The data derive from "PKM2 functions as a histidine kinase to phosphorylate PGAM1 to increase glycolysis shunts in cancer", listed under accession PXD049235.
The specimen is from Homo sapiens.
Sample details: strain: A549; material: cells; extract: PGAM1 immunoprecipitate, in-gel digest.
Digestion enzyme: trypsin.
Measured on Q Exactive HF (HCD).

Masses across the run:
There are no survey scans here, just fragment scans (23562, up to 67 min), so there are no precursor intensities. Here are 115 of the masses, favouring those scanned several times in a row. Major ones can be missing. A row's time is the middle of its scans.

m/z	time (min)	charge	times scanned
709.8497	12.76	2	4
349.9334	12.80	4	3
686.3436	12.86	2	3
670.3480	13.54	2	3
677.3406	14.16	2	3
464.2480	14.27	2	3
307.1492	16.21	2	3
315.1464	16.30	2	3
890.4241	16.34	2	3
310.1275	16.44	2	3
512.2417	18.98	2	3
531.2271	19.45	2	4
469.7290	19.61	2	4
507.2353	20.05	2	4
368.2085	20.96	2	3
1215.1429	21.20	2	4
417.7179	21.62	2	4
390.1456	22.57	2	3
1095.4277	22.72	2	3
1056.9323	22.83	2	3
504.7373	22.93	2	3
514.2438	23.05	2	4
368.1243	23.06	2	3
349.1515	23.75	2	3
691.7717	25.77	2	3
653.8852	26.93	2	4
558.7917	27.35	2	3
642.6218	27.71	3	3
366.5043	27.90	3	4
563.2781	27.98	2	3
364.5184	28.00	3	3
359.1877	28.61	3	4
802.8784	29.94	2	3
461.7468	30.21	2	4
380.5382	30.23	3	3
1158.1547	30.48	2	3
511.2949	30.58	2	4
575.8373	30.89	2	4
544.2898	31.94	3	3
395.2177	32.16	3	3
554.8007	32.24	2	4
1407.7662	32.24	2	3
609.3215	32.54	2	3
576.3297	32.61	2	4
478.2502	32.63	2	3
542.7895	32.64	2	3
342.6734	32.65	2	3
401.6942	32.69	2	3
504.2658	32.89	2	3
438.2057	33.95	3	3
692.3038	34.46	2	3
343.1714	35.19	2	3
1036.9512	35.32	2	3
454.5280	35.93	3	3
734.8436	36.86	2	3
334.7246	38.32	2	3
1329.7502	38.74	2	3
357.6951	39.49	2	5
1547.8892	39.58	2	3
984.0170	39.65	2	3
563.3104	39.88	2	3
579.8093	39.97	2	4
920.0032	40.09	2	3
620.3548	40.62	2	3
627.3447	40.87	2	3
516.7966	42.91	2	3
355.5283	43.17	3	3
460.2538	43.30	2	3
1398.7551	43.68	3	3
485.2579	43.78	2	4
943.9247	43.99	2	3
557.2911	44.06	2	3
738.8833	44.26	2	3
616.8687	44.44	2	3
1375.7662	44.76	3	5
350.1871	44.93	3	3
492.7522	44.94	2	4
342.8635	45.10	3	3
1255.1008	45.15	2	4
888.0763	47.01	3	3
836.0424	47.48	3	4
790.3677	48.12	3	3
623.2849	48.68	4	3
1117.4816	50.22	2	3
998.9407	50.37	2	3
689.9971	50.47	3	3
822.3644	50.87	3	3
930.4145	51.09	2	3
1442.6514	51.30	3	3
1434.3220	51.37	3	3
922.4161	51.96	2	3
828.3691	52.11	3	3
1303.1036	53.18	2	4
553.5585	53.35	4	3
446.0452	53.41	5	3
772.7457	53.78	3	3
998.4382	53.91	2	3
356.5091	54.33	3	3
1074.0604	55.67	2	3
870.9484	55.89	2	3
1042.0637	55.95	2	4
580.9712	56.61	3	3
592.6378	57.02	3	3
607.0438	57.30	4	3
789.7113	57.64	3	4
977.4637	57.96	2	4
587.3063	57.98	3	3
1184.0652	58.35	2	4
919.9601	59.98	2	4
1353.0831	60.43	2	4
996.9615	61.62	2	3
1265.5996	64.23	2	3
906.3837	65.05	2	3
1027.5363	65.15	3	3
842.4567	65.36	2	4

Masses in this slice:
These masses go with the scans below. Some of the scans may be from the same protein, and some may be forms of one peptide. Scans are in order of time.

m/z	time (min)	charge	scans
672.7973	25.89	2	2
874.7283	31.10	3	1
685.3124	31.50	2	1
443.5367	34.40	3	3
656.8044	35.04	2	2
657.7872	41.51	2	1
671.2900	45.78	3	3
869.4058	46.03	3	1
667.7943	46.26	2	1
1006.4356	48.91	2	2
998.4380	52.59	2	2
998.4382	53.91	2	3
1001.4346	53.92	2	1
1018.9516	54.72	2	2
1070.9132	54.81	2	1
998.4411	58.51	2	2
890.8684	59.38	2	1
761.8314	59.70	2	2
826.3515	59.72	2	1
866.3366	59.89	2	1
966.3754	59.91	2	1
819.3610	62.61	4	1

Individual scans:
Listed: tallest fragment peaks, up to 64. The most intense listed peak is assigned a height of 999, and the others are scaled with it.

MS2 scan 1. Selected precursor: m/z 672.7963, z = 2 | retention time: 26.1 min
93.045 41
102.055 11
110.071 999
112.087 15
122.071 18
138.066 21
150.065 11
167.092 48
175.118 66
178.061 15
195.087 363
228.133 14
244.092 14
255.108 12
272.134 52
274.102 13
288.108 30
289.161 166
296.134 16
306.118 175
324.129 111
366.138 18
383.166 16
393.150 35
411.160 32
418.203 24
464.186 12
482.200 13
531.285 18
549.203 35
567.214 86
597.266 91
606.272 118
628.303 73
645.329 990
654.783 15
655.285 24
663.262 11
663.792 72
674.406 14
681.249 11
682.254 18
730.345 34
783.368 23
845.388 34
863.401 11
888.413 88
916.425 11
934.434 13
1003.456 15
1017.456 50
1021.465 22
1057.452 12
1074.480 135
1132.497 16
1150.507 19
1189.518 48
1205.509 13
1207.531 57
Peak assignments:
175.118 y1 +R
289.161 y2 +N
418.203 y3 +E
531.285 y4 +L
645.329 y5 +N
863.401 y6 +W(diox)
934.434 y7 +A
1021.465 y8 +S
1150.507 y9 +E
1207.531 y10 +G
195.087 b2 +HG
324.129 b3 +E
411.160 b4 +S
482.200 b5 +A
272.134 y2-NH3
628.303 y5-NH3
845.388 y6-H2O
916.425 y7-H2O
1003.456 y8-H2O
1132.497 y9-H2O
1189.518 y10-H2O
306.118 b3-H2O
393.150 b4-H2O
464.186 b5-H2O
682.254 b6-H2O
167.092 a2
296.134 a3
383.166 a4
663.792 parent-H2O 2+
228.133 int(NL)
244.092 int(EN)
274.102 int(GES)
102.055 imm. E
110.071 imm. H
112.087 imm. R-NH3
Peptide matches: {"HGESAW(diox)NLENR": "90%"}
Protein: Phosphoglycerate mutase 1 (PGAM1, P18669)

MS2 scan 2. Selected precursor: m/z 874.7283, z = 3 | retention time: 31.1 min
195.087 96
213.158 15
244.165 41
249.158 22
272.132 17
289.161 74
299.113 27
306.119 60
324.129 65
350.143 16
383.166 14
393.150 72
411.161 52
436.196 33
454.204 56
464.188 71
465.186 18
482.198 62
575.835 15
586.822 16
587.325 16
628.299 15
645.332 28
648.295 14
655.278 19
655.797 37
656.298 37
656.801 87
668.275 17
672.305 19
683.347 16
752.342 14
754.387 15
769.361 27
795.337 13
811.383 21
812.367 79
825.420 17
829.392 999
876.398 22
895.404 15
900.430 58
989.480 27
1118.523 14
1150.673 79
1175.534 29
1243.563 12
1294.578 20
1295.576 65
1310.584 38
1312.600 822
Relative to scan 1, the neutral mass is about 1277.59 Da heavier. Recurring here: scan 1's b2, b3, b4 and b5.
Peak assignments:
195.087 b2 +HG
324.129 b3 +E
411.161 b4 +S
482.198 b5 +A
668.275 b6 +W
895.404 b8 +NL
1294.578 b11 +ENR
306.119 b3-H2O
393.150 b4-H2O
464.188 b5-H2O
383.166 a4
454.204 a5
Peptide matches: {"HGESAWNLENRFSGWYDADLSPA": "90%"}
Protein: Phosphoglycerate mutase 1 (PGAM1, P18669)

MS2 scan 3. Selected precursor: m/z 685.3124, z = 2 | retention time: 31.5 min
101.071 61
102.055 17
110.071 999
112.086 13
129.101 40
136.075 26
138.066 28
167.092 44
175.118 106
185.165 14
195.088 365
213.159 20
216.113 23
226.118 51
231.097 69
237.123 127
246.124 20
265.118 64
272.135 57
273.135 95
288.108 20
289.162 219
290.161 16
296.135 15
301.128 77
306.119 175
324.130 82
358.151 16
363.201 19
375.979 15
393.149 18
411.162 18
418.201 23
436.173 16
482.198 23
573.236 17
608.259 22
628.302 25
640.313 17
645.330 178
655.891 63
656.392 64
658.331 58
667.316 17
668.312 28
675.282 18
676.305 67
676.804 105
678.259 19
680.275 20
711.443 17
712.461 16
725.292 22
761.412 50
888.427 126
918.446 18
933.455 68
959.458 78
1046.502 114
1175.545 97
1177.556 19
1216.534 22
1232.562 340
Peak assignments: no ion series assigned
Peptide matches: no peptide assigned

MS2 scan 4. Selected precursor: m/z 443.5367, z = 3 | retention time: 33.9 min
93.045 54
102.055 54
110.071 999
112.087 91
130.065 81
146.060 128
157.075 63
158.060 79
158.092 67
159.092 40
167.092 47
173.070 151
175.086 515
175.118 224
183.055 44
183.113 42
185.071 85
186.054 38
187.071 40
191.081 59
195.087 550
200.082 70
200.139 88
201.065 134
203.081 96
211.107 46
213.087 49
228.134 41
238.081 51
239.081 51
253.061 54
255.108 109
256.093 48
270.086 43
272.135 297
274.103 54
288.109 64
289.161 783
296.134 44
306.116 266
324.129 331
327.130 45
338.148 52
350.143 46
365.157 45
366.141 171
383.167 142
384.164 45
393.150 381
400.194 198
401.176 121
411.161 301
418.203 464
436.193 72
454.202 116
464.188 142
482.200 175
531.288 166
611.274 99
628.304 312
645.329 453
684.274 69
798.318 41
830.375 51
Compared with scan 1, the neutral mass is about 15.99 Da lighter. Recurring here: scan 1's b3, b4, b5, y1, y2, y3, y4 and y5.
Peak assignments:
175.118 y1 +R
289.161 y2 +N
418.203 y3 +E
531.288 y4 +L
645.329 y5 +N
195.087 b2 +HG
324.129 b3 +E
411.161 b4 +S
482.200 b5 +A
684.274 b6 +W(ox)
798.318 b7 +N
158.092 y1-NH3
272.135 y2-NH3
400.194 y3-H2O
401.176 y3-NH3
628.304 y5-NH3
830.375 y6-NH3
306.116 b3-H2O
393.150 b4-H2O
464.188 b5-H2O
167.092 a2
296.134 a3
383.167 a4
454.202 a5
187.071 int(GE)
200.139 int(NL-CO)
228.134 int(NL)
256.093 int(GES-H2O)
274.103 int(GES)
102.055 imm. E
110.071 imm. H
112.087 imm. R-NH3
159.092 imm. W
Peptide matches: {"HGESAW(ox)NLENR": "90%"}
Protein: Phosphoglycerate mutase 1 (PGAM1, P18669)

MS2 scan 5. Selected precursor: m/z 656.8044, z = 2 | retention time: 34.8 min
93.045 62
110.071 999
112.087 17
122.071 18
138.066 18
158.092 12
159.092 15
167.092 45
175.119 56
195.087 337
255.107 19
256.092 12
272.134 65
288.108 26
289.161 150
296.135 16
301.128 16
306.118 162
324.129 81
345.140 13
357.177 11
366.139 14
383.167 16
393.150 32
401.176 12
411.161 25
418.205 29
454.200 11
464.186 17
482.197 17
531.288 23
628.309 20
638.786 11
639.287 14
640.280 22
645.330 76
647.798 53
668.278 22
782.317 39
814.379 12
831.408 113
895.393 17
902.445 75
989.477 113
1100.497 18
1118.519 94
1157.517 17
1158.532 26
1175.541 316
Relative to scan 4, the neutral mass is about 15.99 Da lighter. Recurring here: that scan's b3, b4, b5, y1, y2, y3, y4 and y5. Moved by the same mass: scan 4's b6 to 668.278, b7 to 782.317.
Peak assignments:
175.119 y1 +R
289.161 y2 +N
418.205 y3 +E
531.288 y4 +L
645.330 y5 +N
831.408 y6 +W
902.445 y7 +A
989.477 y8 +S
1118.519 y9 +E
1175.541 y10 +G
195.087 b2 +HG
324.129 b3 +E
411.161 b4 +S
482.197 b5 +A
668.278 b6 +W
782.317 b7 +N
158.092 y1-NH3
272.134 y2-NH3
401.176 y3-NH3
628.309 y5-NH3
814.379 y6-NH3
306.118 b3-H2O
393.150 b4-H2O
464.186 b5-H2O
167.092 a2
296.135 a3
383.167 a4
454.200 a5
640.280 a6
647.798 parent-H2O 2+
301.128 int(WN)
345.140 int(GESA)
357.177 int(NLE)
110.071 imm. H
112.087 imm. R-NH3
159.092 imm. W
Peptide matches: {"HGESAWNLENR": "99%"}
Protein: Phosphoglycerate mutase 1 (PGAM1, P18669)

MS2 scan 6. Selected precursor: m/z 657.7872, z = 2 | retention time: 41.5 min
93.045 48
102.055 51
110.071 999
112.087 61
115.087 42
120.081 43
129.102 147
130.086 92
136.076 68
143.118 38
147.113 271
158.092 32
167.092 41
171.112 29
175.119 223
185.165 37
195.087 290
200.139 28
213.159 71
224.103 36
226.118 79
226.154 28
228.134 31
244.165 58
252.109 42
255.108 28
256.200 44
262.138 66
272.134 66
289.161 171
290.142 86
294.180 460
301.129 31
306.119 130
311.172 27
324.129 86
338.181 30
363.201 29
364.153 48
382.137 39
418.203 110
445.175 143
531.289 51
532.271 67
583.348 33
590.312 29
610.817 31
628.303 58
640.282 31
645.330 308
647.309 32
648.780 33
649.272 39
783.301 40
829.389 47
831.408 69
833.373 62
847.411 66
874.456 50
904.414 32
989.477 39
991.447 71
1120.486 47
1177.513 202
Compared with scan 5, this peptide measures about 1.97 Da heavier. Shared peaks include scan 5's b2, b3 and y1. Shifted by that mass: that scan's y6 to 833.373, y7 to 904.414, y8 to 991.447, y9 to 1120.486, y10 to 1177.513.
Peak assignments:
175.119 y1 +R
290.142 y2 +N(deam)
532.271 y4 +LE
833.373 y6 +WN(deam)
904.414 y7 +A
991.447 y8 +S
1120.486 y9 +E
1177.513 y10 +G
195.087 b2 +HG
324.129 b3 +E
783.301 b7
158.092 y1-NH3
272.134 y2-H2O
306.119 b3-H2O
167.092 a2
648.780 parent-H2O 2+
649.272 parent-NH3 2+
102.055 imm. E
110.071 imm. H
112.087 imm. R-NH3
Peptide matches: {"HGESAWN(deam)LEN(deam)R": "98%"}
Protein: Phosphoglycerate mutase 1 (PGAM1, P18669)

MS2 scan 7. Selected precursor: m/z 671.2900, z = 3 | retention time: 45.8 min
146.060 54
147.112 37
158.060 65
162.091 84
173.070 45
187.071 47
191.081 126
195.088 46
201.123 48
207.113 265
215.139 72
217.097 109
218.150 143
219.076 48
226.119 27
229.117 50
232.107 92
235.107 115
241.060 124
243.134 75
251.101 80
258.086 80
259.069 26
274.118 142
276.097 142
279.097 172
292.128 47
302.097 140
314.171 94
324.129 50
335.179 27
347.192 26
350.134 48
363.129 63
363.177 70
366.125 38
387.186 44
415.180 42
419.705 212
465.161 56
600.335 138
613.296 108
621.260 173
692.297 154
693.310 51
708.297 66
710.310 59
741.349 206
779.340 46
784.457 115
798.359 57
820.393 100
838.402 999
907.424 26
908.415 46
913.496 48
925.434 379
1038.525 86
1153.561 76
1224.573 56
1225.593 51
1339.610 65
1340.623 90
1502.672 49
Peak assignments:
147.112 y1 +K
218.150 y2 +A
347.192 y3 +E
613.296 y5 +HE
741.349 y7 +AG
838.402 y8 +P
419.705 y8 2+
925.434 y9 +S
1038.525 y10 +L
1224.573 y12 +AD
1339.610 y13 +D
1502.672 y14 +Y
235.107 b2 +FS
292.128 b3 +G
201.123 y2-NH3
820.393 y8-H2O
907.424 y9-H2O
908.415 y9-NH3
217.097 b2-H2O
274.118 b3-H2O
207.113 a2
187.071 int(DA)
195.088 int(GH)
226.119 int(PAG)
229.117 int(DL)
251.101 int(YD-CO)
276.097 int(GW(diox))
279.097 int(YD)
302.097 int(DAD)
324.129 int(GHE)
350.134 int(YDA)
363.129 int(SGW(diox))
363.177 int(PAGH)
387.186 int(ADLS)
415.180 int(DADL)
465.161 int(YDAD)
621.260 int(PAGHEE)
1340.623 y13 isotope
Peptide matches: {"FSGW(diox)YDADLSPAGHEEAK": "90%"}
Protein: Phosphoglycerate mutase 1 (PGAM1, P18669)

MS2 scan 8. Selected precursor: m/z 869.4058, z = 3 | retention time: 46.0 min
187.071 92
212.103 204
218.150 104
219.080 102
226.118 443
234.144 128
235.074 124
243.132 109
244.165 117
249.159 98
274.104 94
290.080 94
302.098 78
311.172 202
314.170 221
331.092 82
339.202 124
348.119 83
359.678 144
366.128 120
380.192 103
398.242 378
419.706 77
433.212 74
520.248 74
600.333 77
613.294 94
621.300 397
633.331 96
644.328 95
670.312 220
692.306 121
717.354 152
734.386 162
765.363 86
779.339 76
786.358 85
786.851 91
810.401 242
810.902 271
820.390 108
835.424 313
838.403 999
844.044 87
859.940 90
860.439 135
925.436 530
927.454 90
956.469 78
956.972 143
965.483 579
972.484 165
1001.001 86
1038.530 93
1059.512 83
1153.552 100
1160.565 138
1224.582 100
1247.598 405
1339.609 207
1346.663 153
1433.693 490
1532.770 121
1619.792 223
Against scan 7, this peptide measures about 594.35 Da heavier. Shared peaks include that scan's y2, y5, y8, y8 2+, y9, y10, y12 and y13.
Peak assignments:
218.150 y2 +AK
613.294 y5 +HEE
670.312 y6 +G
838.403 y8 +PA
419.706 y8 2+
925.436 y9 +S
1038.530 y10 +L
1153.552 y11 +D
1224.582 y12 +A
1339.609 y13 +D
820.390 y8-H2O
226.118 int(PAG)
302.098 int(DAD)
Peptide matches: {"NLENRFSGWYDADLSPAGHEEAK": "90%"}
Protein: Phosphoglycerate mutase 1 (PGAM1, P18669)

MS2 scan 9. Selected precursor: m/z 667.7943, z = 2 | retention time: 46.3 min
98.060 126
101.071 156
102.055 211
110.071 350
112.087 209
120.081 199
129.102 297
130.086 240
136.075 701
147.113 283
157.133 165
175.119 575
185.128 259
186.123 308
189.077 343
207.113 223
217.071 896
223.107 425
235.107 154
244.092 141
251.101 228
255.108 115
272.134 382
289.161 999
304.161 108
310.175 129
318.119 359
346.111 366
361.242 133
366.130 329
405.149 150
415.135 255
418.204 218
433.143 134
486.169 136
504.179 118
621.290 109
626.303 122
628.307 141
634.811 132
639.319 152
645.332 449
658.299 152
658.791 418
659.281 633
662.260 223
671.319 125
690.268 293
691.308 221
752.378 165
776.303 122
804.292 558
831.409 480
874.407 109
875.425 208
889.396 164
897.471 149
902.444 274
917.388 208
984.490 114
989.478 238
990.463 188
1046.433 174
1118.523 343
Peak assignments: no ion series assigned
Peptide matches: no reliable match

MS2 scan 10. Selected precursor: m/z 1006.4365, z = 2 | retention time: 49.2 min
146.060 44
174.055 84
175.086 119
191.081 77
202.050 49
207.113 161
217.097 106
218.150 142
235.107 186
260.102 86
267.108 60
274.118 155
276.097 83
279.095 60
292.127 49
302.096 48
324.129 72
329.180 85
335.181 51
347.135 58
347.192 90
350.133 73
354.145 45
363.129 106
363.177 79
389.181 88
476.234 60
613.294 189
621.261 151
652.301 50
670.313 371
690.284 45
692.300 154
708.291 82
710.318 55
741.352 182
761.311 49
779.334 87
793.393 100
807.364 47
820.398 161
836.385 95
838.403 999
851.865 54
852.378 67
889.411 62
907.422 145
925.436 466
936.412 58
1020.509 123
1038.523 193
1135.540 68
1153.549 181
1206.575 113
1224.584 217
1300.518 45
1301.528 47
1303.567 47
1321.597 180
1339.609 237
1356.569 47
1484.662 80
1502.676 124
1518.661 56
The same neutral mass as scan 7, in a different charge state, but 3 min later. The peaks in common include scan 7's y5, y7, y8, y9, y10, y12, y13 and y14.
Peak assignments:
218.150 y2 +AK
347.192 y3 +E
476.234 y4 +E
613.294 y5 +H
670.313 y6 +G
741.352 y7 +A
838.403 y8 +P
925.436 y9 +S
1038.523 y10 +L
1153.549 y11 +D
1224.584 y12 +A
1339.609 y13 +D
1502.676 y14 +Y
235.107 b2 +FS
292.127 b3 +G
329.180 y3-H2O
652.301 y6-H2O
820.398 y8-H2O
907.422 y9-H2O
1020.509 y10-H2O
1135.540 y11-H2O
1206.575 y12-H2O
1321.597 y13-H2O
1484.662 y14-H2O
851.865 y15-H2O 2+
217.097 b2-H2O
274.118 b3-H2O
207.113 a2
267.108 int(HE)
276.097 int(GW(diox))
279.095 int(YD)
302.096 int(DAD)
324.129 int(GHE)
350.133 int(YDA)
363.129 int(SGW(diox))
363.177 int(PAGH)
621.261 int(PAGHEE)
Peptide matches: {"FSGW(diox)YDADLSPAGHEEAK": "90%"}
Protein: Phosphoglycerate mutase 1 (PGAM1, P18669)

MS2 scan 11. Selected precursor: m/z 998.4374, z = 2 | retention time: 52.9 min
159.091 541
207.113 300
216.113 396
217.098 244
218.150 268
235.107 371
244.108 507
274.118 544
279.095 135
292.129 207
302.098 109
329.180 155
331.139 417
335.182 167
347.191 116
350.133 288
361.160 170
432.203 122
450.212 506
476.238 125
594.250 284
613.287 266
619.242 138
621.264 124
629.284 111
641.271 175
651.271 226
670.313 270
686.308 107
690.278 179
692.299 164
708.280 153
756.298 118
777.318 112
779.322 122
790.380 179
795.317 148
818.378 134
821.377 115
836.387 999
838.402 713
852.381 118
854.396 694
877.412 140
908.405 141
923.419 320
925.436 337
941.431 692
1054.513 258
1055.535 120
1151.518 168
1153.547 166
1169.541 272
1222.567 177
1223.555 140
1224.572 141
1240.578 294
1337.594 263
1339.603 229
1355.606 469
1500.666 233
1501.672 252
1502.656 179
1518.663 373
Compared with scan 7, this peptide measures about 15.99 Da lighter. Recurring here: scan 7's b2, b3, y2 and y3.
Peak assignments:
218.150 y2 +AK
347.191 y3 +E
476.238 y4 +E
629.284 y5 +H(ox)
686.308 y6 +G
854.396 y8 +PA
941.431 y9 +S
1054.513 y10 +L
1169.541 y11 +D
1240.578 y12 +A
1355.606 y13 +D
1518.663 y14 +Y
235.107 b2 +FS
292.129 b3 +G
641.271 b5 +WY
756.298 b6 +D
329.180 y3-H2O
836.387 y8-H2O
923.419 y9-H2O
1222.567 y12-H2O
1223.555 y12-NH3
1337.594 y13-H2O
1500.666 y14-H2O
217.098 b2-H2O
274.118 b3-H2O
207.113 a2
216.113 int(GW-CO)
244.108 int(GW)
279.095 int(YD)
302.098 int(DAD)
331.139 int(SGW)
350.133 int(YDA)
159.091 imm. W
1501.672 y14-H2O isotope
Peptide matches: {"FSGWYDADLSPAGH(ox)EEAK": "60%", "FSGWYDADLSP(ox)AGHEEAK": "10%"}
Too few site-determining ions to place the modification firmly.
Protein: Phosphoglycerate mutase 1 (PGAM1, P18669), if the peptide is right

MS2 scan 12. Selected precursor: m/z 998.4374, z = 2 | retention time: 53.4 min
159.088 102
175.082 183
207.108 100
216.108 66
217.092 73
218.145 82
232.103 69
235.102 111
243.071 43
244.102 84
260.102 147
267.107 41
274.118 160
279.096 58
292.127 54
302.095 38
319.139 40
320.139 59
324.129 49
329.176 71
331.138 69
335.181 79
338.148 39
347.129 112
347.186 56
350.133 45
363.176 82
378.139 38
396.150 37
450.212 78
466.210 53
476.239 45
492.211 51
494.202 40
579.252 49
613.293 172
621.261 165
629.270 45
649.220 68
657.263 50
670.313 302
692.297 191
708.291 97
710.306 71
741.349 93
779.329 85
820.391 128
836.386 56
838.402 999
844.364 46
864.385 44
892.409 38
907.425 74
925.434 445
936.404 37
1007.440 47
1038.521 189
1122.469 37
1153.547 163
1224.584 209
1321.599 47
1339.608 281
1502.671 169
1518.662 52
Against scan 7, this peptide measures about 15.99 Da lighter. Recurring here: that scan's y5, y7, y8, y9, y10, y12, y13 and y14.
Peak assignments:
476.239 y4
613.293 y5 +H
670.313 y6 +G
741.349 y7 +A
838.402 y8 +P
925.434 y9 +S
1038.521 y10 +L
1153.547 y11 +D
1224.584 y12 +A
1339.608 y13 +D
1502.671 y14 +Y
292.127 b3 +FSG
494.202 b4 +W(ox)
657.263 b5 +Y
820.391 y8-H2O
907.425 y9-H2O
1321.599 y13-H2O
844.364 y15-NH3 2+
274.118 b3-H2O
466.210 a4
629.270 a5
260.102 int(GW(ox))
267.107 int(HE)
279.096 int(YD)
302.095 int(DAD)
324.129 int(GHE)
350.133 int(YDA)
363.176 int(PAGH)
378.139 int(HEE-H2O)
396.150 int(HEE)
621.261 int(PAGHEE)
Peptide matches: {"FSGW(ox)YDADLSPAGHEEAK": "90%"}
Protein: Phosphoglycerate mutase 1 (PGAM1, P18669)

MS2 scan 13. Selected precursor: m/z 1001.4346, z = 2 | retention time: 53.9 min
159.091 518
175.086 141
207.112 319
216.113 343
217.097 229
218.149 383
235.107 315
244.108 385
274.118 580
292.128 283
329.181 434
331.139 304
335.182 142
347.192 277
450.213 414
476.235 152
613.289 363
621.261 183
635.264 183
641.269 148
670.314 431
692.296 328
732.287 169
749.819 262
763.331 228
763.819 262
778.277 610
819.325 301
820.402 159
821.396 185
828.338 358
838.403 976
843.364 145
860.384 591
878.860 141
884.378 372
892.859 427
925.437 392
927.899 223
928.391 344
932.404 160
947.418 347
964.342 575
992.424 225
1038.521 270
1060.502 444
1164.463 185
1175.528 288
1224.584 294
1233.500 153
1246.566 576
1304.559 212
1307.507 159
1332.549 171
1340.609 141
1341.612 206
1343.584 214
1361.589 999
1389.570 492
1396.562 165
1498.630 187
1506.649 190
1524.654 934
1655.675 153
Compared with scan 12, the neutral mass is about 5.99 Da heavier. The peaks in common include scan 12's b3, y4, y5, y6, y8, y9, y10 and y12.
Peak assignments:
218.149 y2 +AK
347.192 y3 +E
476.235 y4 +E
613.289 y5 +H
670.314 y6 +G
838.403 y8 +PA
925.437 y9 +S
1038.521 y10 +L
1224.584 y12 +AD
1361.589 y13 +D(na)
1524.654 y14 +Y
884.378 y16 2+ +GW
927.899 y17 2+ +S
235.107 b2 +FS
292.128 b3 +G
641.269 b5 +WY
778.277 b6 +D(na)
964.342 b8 +AD
1164.463 b10 +LS
1332.549 b12 +PA
1389.570 b13 +G
763.819 b14 2+ +H
1655.675 b15 +E
828.338 b15 2+
892.859 b16 2+ +E
329.181 y3-H2O
1343.584 y13-H2O
1506.649 y14-H2O
217.097 b2-H2O
274.118 b3-H2O
819.325 b15-H2O 2+
207.112 a2
1304.559 a12
992.424 parent-H2O 2+
216.113 int(GW-CO)
244.108 int(GW)
331.139 int(SGW)
621.261 int(PAGHEE)
159.091 imm. W
Peptide matches: {"FSGWYDADLSPAGHEEAK + a sodium ion in place of a proton (+21.982 Da) (site open)": "90%"}
Protein: Phosphoglycerate mutase 1 (PGAM1, P18669)

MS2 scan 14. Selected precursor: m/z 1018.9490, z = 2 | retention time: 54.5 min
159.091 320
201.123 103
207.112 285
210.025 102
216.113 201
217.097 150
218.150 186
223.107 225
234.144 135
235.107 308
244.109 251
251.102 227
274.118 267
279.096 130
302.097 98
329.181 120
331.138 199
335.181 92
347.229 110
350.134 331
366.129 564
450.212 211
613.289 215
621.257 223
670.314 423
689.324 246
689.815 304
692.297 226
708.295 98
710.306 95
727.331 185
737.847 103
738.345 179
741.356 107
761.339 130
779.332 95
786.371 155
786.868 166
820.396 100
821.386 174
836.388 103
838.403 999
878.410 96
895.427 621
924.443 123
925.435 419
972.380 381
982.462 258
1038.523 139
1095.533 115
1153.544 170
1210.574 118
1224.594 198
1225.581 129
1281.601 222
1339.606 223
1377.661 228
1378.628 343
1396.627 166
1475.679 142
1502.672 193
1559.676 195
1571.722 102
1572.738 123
Peak assignments:
218.150 y2 +AK
613.289 y5 +HEE
670.314 y6 +G
741.356 y7 +A
838.403 y8 +P
925.435 y9 +S
1038.523 y10 +L
1153.544 y11 +D
1224.594 y12 +A
1339.606 y13 +D
1502.672 y14 +Y
201.123 y2-NH3
329.181 y3-H2O
820.396 y8-H2O
821.386 y8-NH3
274.118 b2-H2O
331.138 b3-H2O
302.097 int(DAD)
350.134 int(YDA)
621.257 int(PAGHEE)
159.091 imm. W
Peptide matches: {"(cam)-FSGWYDADLSPAGHEEAK": "30%", "FSGWYDAD(cam)LSPAGHEEAK": "20%", "FSGWYD(cam)ADLSPAGHEEAK": "15%"}
Too few site-determining ions to place the modification firmly.
Protein: Phosphoglycerate mutase 1 (PGAM1, P18669), if the peptide is right

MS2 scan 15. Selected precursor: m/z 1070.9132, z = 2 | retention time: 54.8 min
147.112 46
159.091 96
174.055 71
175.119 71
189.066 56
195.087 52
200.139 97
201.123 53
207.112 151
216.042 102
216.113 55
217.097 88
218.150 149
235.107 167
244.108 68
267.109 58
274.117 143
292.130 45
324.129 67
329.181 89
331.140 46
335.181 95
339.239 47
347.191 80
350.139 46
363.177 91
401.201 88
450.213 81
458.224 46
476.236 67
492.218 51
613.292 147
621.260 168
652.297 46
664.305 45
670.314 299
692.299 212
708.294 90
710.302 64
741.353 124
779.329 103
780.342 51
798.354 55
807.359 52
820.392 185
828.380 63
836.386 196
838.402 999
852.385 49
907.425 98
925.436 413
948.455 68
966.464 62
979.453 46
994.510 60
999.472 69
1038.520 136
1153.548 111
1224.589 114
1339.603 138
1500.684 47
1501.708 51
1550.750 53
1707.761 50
Peak assignments:
147.112 y1 +K
218.150 y2 +A
347.191 y3 +E
476.236 y4 +E
613.292 y5 +H
670.314 y6 +G
741.353 y7 +A
838.402 y8 +P
925.436 y9 +S
1038.520 y10 +L
1153.548 y11 +D
1224.589 y12 +A
1339.603 y13 +D
200.139 y2-H2O
201.123 y2-NH3
329.181 y3-H2O
458.224 y4-H2O
652.297 y6-H2O
820.392 y8-H2O
907.425 y9-H2O
217.097 b2-H3PO4
274.117 b3-H3PO4
195.087 int(GH)
216.113 int(GW-CO)
244.108 int(GW)
267.109 int(HE)
324.129 int(GHE)
363.177 int(PAGH)
492.218 int(PAGHE)
621.260 int(PAGHEE)
159.091 imm. W
216.042 imm. Y(ph)
Peptide matches: {"FS(ph)GWY(ph)DADLSPAGHEEAK at M+1": "99%"}
Protein: Phosphoglycerate mutase 1 (PGAM1, P18669)

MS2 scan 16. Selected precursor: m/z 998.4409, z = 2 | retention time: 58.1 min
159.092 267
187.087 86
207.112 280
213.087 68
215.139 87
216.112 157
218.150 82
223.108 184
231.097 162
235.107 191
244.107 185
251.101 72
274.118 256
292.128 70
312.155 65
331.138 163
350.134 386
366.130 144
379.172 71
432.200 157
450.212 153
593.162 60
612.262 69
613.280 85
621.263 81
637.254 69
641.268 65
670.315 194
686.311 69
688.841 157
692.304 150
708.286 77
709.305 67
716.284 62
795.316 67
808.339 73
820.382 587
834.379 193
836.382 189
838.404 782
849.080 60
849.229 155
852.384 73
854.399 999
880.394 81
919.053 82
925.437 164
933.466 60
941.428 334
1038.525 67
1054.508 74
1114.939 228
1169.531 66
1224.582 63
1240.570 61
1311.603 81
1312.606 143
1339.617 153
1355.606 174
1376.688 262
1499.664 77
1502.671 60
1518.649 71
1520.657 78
Peak assignments:
218.150 y2 +AK
686.311 y6
854.399 y8 +PA
941.428 y9 +S
1054.508 y10 +L
1169.531 y11 +D
1240.570 y12 +A
1355.606 y13 +D
1518.649 y14 +Y
235.107 b2 +FS
292.128 b3 +G
641.268 b5 +WY
1520.657 b14
612.262 y5-NH3
836.382 y8-H2O
274.118 b3-H2O
207.112 a2
331.138 int(SGW)
350.134 int(YDA)
379.172 int(PAGH(ox))
637.254 int(PAGH(ox)EE)
159.092 imm. W
Peptide matches: {"FSGWYDADLSPAGH(ox)EEAK": "45%", "FSGWYDADLSP(ox)AGHEEAK": "20%"}
Too few site-determining ions to place the modification firmly.
Protein: Phosphoglycerate mutase 1 (PGAM1, P18669), if the peptide is right

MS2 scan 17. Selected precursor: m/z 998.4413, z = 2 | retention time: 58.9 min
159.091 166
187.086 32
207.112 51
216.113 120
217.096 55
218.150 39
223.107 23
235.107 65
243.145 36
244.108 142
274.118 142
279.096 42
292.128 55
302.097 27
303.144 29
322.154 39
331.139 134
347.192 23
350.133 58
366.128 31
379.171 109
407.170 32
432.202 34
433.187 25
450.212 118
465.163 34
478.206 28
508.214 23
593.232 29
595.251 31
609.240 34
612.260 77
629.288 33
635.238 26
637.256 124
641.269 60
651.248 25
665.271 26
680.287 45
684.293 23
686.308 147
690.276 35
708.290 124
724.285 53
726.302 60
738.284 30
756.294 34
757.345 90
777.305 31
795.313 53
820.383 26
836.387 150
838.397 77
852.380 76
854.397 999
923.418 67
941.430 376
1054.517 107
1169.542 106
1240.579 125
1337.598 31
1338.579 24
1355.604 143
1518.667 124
Against scan 13, the neutral mass is about 5.99 Da lighter. Shared peaks include that scan's b2, b3, b5, y2 and y3. Moved by the same mass: scan 13's y13 to 1355.604, y14 to 1518.667.
Peak assignments:
218.150 y2 +AK
347.192 y3 +E
629.288 y5 +H(ox)E
686.308 y6 +G
757.345 y7 +A
854.397 y8 +P
941.430 y9 +S
1054.517 y10 +L
1169.542 y11 +D
1240.579 y12 +A
1355.604 y13 +D
1518.667 y14 +Y
235.107 b2 +FS
292.128 b3 +G
478.206 b4 +W
641.269 b5 +Y
756.294 b6 +D
612.260 y5-NH3
836.387 y8-H2O
923.418 y9-H2O
1337.598 y13-H2O
1338.579 y13-NH3
217.096 b2-H2O
274.118 b3-H2O
738.284 b6-H2O
207.112 a2
450.212 a4
216.113 int(GW-CO)
244.108 int(GW)
279.096 int(YD)
302.097 int(DAD)
331.139 int(SGW)
350.133 int(YDA)
379.171 int(PAGH(ox))
407.170 int(GWY)
465.163 int(YDAD)
508.214 int(PAGH(ox)E)
637.256 int(PAGH(ox)EE)
159.091 imm. W
Peptide matches: {"FSGWYDADLSPAGH(ox)EEAK": "75%"}
Protein: Phosphoglycerate mutase 1 (PGAM1, P18669), if the peptide is right

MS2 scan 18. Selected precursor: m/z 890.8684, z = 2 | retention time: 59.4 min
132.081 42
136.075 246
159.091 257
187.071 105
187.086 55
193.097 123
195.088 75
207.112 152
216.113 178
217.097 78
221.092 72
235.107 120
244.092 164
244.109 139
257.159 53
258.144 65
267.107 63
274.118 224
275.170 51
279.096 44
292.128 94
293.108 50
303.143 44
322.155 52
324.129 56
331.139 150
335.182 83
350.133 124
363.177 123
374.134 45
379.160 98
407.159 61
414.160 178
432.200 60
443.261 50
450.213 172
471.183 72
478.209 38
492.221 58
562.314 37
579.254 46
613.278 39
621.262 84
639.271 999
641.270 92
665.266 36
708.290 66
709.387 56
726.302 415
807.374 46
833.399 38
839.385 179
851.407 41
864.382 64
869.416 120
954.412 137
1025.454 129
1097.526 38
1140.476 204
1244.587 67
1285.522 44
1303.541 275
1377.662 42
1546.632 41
Compared with scan 13, the neutral mass is about 221.13 Da lighter. The peaks in common include scan 13's b2, b3 and b5. Moved by the same mass: scan 13's y13 to 1140.476 (y11 here), y14 to 1303.541 (y12 here).
Peak assignments:
414.160 y3 +HEE
471.183 y4 +G
639.271 y6 +PA
726.302 y7 +S
839.385 y8 +L
954.412 y9 +D
1025.454 y10 +A
1140.476 y11 +D
1303.541 y12 +Y
1546.632 y14 +GW
235.107 b2 +FS
292.128 b3 +G
478.209 b4 +W
641.270 b5 +Y
621.262 y6-H2O
708.290 y7-H2O
1285.522 y12-H2O
217.097 b2-H2O
274.118 b3-H2O
207.112 a2
450.213 a4
613.278 a5
187.071 int(DA)
195.088 int(GH)
216.113 int(GW-CO)
244.109 int(GW)
267.107 int(HE)
279.096 int(YD)
324.129 int(GHE)
331.139 int(SGW)
350.133 int(YDA)
363.177 int(PAGH)
492.221 int(PAGHE)
136.075 imm. Y
159.091 imm. W
Peptide matches: {"FSGWYDADLSPAGHEE": "99%"}
Protein: Phosphoglycerate mutase 1 (PGAM1, P18669)

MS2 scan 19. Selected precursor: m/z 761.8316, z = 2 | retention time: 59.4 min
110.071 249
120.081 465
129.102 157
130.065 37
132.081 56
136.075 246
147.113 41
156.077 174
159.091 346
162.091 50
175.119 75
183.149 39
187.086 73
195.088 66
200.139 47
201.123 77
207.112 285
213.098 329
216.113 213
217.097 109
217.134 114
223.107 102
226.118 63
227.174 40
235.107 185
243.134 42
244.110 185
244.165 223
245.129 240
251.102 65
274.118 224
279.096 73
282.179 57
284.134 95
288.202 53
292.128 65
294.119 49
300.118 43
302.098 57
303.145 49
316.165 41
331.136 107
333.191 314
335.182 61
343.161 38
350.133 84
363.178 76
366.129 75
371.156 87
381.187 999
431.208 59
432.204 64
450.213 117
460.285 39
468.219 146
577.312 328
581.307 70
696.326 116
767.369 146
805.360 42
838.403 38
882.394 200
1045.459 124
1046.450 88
Against scan 18, the neutral mass is about 258.07 Da lighter. The peaks in common include that scan's b2 and b3. Moved by the same mass: that scan's y7 to 468.219 (y5 here), y8 to 581.307 (y6 here), y9 to 696.326 (y7 here), y10 to 767.369 (y8 here), y11 to 882.394 (y9 here).
Peak assignments:
156.077 y1 +H
213.098 y2 +G
284.134 y3 +A
381.187 y4 +P
468.219 y5 +S
581.307 y6 +L
696.326 y7 +D
767.369 y8 +A
882.394 y9 +D
1045.459 y10 +Y
235.107 b2 +FS
292.128 b3 +G
195.088 y2-H2O
363.178 y4-H2O
450.213 y5-H2O
217.097 b2-H2O
274.118 b3-H2O
207.112 a2
201.123 int(LS)
226.118 int(PAG)
251.102 int(YD-CO)
279.096 int(YD)
302.098 int(DAD)
350.133 int(YDA)
110.071 imm. H
120.081 imm. F
136.075 imm. Y
159.091 imm. W
Peptide matches: {"FSGWYDADLSPAGH": "99%"}
Protein: Phosphoglycerate mutase 1 (PGAM1, P18669)

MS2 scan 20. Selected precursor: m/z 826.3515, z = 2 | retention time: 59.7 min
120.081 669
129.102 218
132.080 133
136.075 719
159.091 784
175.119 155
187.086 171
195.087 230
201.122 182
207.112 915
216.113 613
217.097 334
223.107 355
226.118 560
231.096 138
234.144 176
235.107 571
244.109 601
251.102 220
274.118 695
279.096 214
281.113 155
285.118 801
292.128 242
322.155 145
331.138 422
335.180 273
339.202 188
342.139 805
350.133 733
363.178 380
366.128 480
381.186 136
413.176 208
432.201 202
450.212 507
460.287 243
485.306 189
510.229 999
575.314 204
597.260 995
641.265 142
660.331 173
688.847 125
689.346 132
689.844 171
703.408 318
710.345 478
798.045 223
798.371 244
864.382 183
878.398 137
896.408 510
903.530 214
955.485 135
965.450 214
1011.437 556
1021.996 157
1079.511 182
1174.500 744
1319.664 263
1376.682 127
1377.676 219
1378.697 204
Compared with scan 18, the neutral mass is about 129.03 Da lighter. The peaks in common include that scan's b2, b3 and b5. Moved by the same mass: that scan's y4 to 342.139 (y3 here), y6 to 510.229 (y5 here), y7 to 597.260 (y6 here), y8 to 710.345 (y7 here), y10 to 896.408 (y9 here).
Peak assignments:
285.118 y2 +HE
342.139 y3 +G
413.176 y4 +A
510.229 y5 +P
597.260 y6 +S
710.345 y7 +L
896.408 y9 +AD
1011.437 y10 +D
1174.500 y11 +Y
235.107 b2 +FS
292.128 b3 +G
641.265 b5 +WY
878.398 y9-H2O
217.097 b2-H2O
274.118 b3-H2O
207.112 a2
195.087 int(GH)
201.122 int(LS)
216.113 int(GW-CO)
226.118 int(PAG)
244.109 int(GW)
251.102 int(YD-CO)
279.096 int(YD)
331.138 int(SGW)
350.133 int(YDA)
363.178 int(PAGH)
120.081 imm. F
136.075 imm. Y
159.091 imm. W
Peptide matches: {"FSGWYDADLSPAGHE": "99%"}
Protein: Phosphoglycerate mutase 1 (PGAM1, P18669)

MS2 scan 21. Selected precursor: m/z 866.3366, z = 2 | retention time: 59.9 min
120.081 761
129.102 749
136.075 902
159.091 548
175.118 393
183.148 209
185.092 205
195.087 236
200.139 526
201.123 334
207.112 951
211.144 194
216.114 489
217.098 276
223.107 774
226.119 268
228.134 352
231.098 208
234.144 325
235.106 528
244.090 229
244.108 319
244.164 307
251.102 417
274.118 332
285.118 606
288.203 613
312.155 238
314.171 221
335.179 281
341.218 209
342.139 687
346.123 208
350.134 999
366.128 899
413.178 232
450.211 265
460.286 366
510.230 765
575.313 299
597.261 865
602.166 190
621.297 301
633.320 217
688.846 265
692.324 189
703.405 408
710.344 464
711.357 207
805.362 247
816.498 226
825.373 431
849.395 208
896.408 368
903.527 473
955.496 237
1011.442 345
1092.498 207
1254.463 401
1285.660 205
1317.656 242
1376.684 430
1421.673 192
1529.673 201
Relative to scan 20, the neutral mass is about 79.97 Da heavier. Recurring here: that scan's y2, y3, y4, y5, y6, y7, y9 and y10. Moved by the same mass: scan 20's y11 to 1254.463.
Peak assignments:
285.118 y2 +HE
342.139 y3 +G
413.178 y4 +A
510.230 y5 +P
597.261 y6 +S
710.344 y7 +L
825.373 y8 +D
896.408 y9 +A
1011.442 y10 +D
1254.463 y11 +Y(ph)
235.106 b2 +FS
217.098 b2-H2O
274.118 b3-H2O
207.112 a2
226.119 int(PAG)
602.166 int(GWY(ph)D)
120.081 imm. F
136.075 imm. Y
159.091 imm. W
Peptide matches: {"FSGWY(ph)DADLSPAGHE": "99%"}
Protein: Phosphoglycerate mutase 1 (PGAM1, P18669)

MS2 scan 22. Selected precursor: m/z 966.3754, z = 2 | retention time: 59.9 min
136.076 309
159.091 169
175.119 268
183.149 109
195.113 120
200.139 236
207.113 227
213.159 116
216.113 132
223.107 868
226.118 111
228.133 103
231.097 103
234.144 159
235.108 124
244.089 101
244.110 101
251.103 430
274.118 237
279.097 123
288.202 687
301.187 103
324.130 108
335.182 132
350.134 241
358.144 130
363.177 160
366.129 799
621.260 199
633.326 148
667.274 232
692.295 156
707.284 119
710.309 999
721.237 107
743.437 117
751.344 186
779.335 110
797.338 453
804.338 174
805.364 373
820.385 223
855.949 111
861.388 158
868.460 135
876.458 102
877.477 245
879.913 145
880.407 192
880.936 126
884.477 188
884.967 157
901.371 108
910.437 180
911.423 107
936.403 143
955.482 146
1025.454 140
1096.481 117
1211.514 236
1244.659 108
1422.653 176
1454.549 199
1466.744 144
Relative to scan 21, this peptide measures about 200.08 Da heavier. The peaks in common include scan 21's b2. Shifted by that mass: that scan's y5 to 710.309 (y7 here), y6 to 797.338 (y8 here), y7 to 910.437 (y9 here), y8 to 1025.454 (y10 here), y9 to 1096.481 (y11 here).
Peak assignments:
710.309 y7
797.338 y8 +S
910.437 y9 +L
1025.454 y10 +D
1096.481 y11 +A
1211.514 y12 +D
1454.549 y13 +Y(ph)
235.108 b2 +FS
721.237 b5 +GWY(ph)
692.295 y7-H2O
779.335 y8-H2O
274.118 b3-H2O
207.113 a2
226.118 int(PAG)
324.130 int(GHE)
363.177 int(PAGH)
621.260 int(PAGHEE)
136.076 imm. Y
159.091 imm. W
Peptide matches: {"FSGWY(ph)DADLSPAGHEEA": "99%"}
Protein: Phosphoglycerate mutase 1 (PGAM1, P18669)

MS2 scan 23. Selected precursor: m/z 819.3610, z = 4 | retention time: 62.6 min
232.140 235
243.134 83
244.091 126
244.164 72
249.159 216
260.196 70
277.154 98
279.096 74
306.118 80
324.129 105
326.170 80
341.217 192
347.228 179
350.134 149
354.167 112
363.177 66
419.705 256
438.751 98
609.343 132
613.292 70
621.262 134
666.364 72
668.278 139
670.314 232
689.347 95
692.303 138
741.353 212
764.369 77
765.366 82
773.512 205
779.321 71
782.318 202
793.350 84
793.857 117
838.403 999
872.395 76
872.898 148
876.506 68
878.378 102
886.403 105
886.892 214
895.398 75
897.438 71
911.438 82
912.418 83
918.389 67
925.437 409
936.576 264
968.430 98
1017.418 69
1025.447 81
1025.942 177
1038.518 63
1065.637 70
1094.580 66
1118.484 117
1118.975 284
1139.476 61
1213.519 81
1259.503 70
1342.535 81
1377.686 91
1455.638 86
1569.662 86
Against scan 2, the neutral mass is about 652.25 Da heavier. Recurring here: scan 2's b3, b6 and b8.
Peak assignments:
613.292 y5
670.314 y6 +G
741.353 y7 +A
838.403 y8 +P
419.705 y8 2+
925.437 y9 +S
1038.518 y10 +L
324.129 b3 +HGE
668.278 b6 +SAW
782.318 b7 +N
895.398 b8 +L
1139.476 b10 +EN(deam)
793.857 b14 2+
886.892 b15 2+ +W
968.430 b16 2+ +Y
1025.942 b17 2+ +D
1118.975 b19 2+ +AD
306.118 b3-H2O
878.378 b8-NH3
1569.662 b14-NH3
1017.418 b17-NH3 2+
1455.638 b26-H2O 2+
243.134 int(LE)
279.096 int(YD)
350.134 int(YDA)
363.177 int(PAGH)
621.262 int(PAGHEE)
Peptide matches: {"HGESAWNLEN(deam)RFSGWYDADLSPAGHEEAK": "95%"}
Protein: Phosphoglycerate mutase 1 (PGAM1, P18669)

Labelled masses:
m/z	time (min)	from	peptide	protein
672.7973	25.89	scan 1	HGESAW(diox)NLENR	PGAM1
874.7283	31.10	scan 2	HGESAWNLENRFSGWYDADLSPA	PGAM1
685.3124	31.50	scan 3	unassigned	-
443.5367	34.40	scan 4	HGESAW(ox)NLENR	PGAM1
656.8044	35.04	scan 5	HGESAWNLENR	PGAM1
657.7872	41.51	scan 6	HGESAWN(deam)LEN(deam)R	PGAM1
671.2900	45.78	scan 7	FSGW(diox)YDADLSPAGHEEAK	PGAM1
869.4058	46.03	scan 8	NLENRFSGWYDADLSPAGHEEAK	PGAM1
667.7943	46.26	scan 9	unassigned	-
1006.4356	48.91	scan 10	FSGW(diox)YDADLSPAGHEEAK	PGAM1
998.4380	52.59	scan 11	FSGWYDADLSPAGH(ox)EEAK (uncertain)	PGAM1, if the peptide is right
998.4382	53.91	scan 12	FSGW(ox)YDADLSPAGHEEAK	PGAM1
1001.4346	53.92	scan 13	FSGWYDADLSPAGHEEAK and a sodium ion in place of a proton (+21.982 Da), position not fixed by the fragments	PGAM1
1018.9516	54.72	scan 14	(cam)-FSGWYDADLSPAGHEEAK (only a guess)	PGAM1, if the peptide is right
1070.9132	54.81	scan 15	FS(ph)GWY(ph)DADLSPAGHEEAK at M+1	PGAM1
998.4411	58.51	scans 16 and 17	FSGWYDADLSPAGH(ox)EEAK (uncertain)	PGAM1, if the peptide is right
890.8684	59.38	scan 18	FSGWYDADLSPAGHEE	PGAM1
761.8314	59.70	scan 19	FSGWYDADLSPAGH	PGAM1
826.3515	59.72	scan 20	FSGWYDADLSPAGHE	PGAM1
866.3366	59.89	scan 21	FSGWY(ph)DADLSPAGHE	PGAM1
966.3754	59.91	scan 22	FSGWY(ph)DADLSPAGHEEA	PGAM1
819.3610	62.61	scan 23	HGESAWNLEN(deam)RFSGWYDADLSPAGHEEAK	PGAM1

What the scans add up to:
- Scans 1, 2, 4, 5, 6, 7, 8, 10, 12, 13, 15, 18, 19, 20, 21, 22 and 23: 9 peptides of Phosphoglycerate mutase 1 (PGAM1, P18669). These scans cover residues 11-39 of its 254 residues. Scans 11, 14, 16 and 17 may belong here too.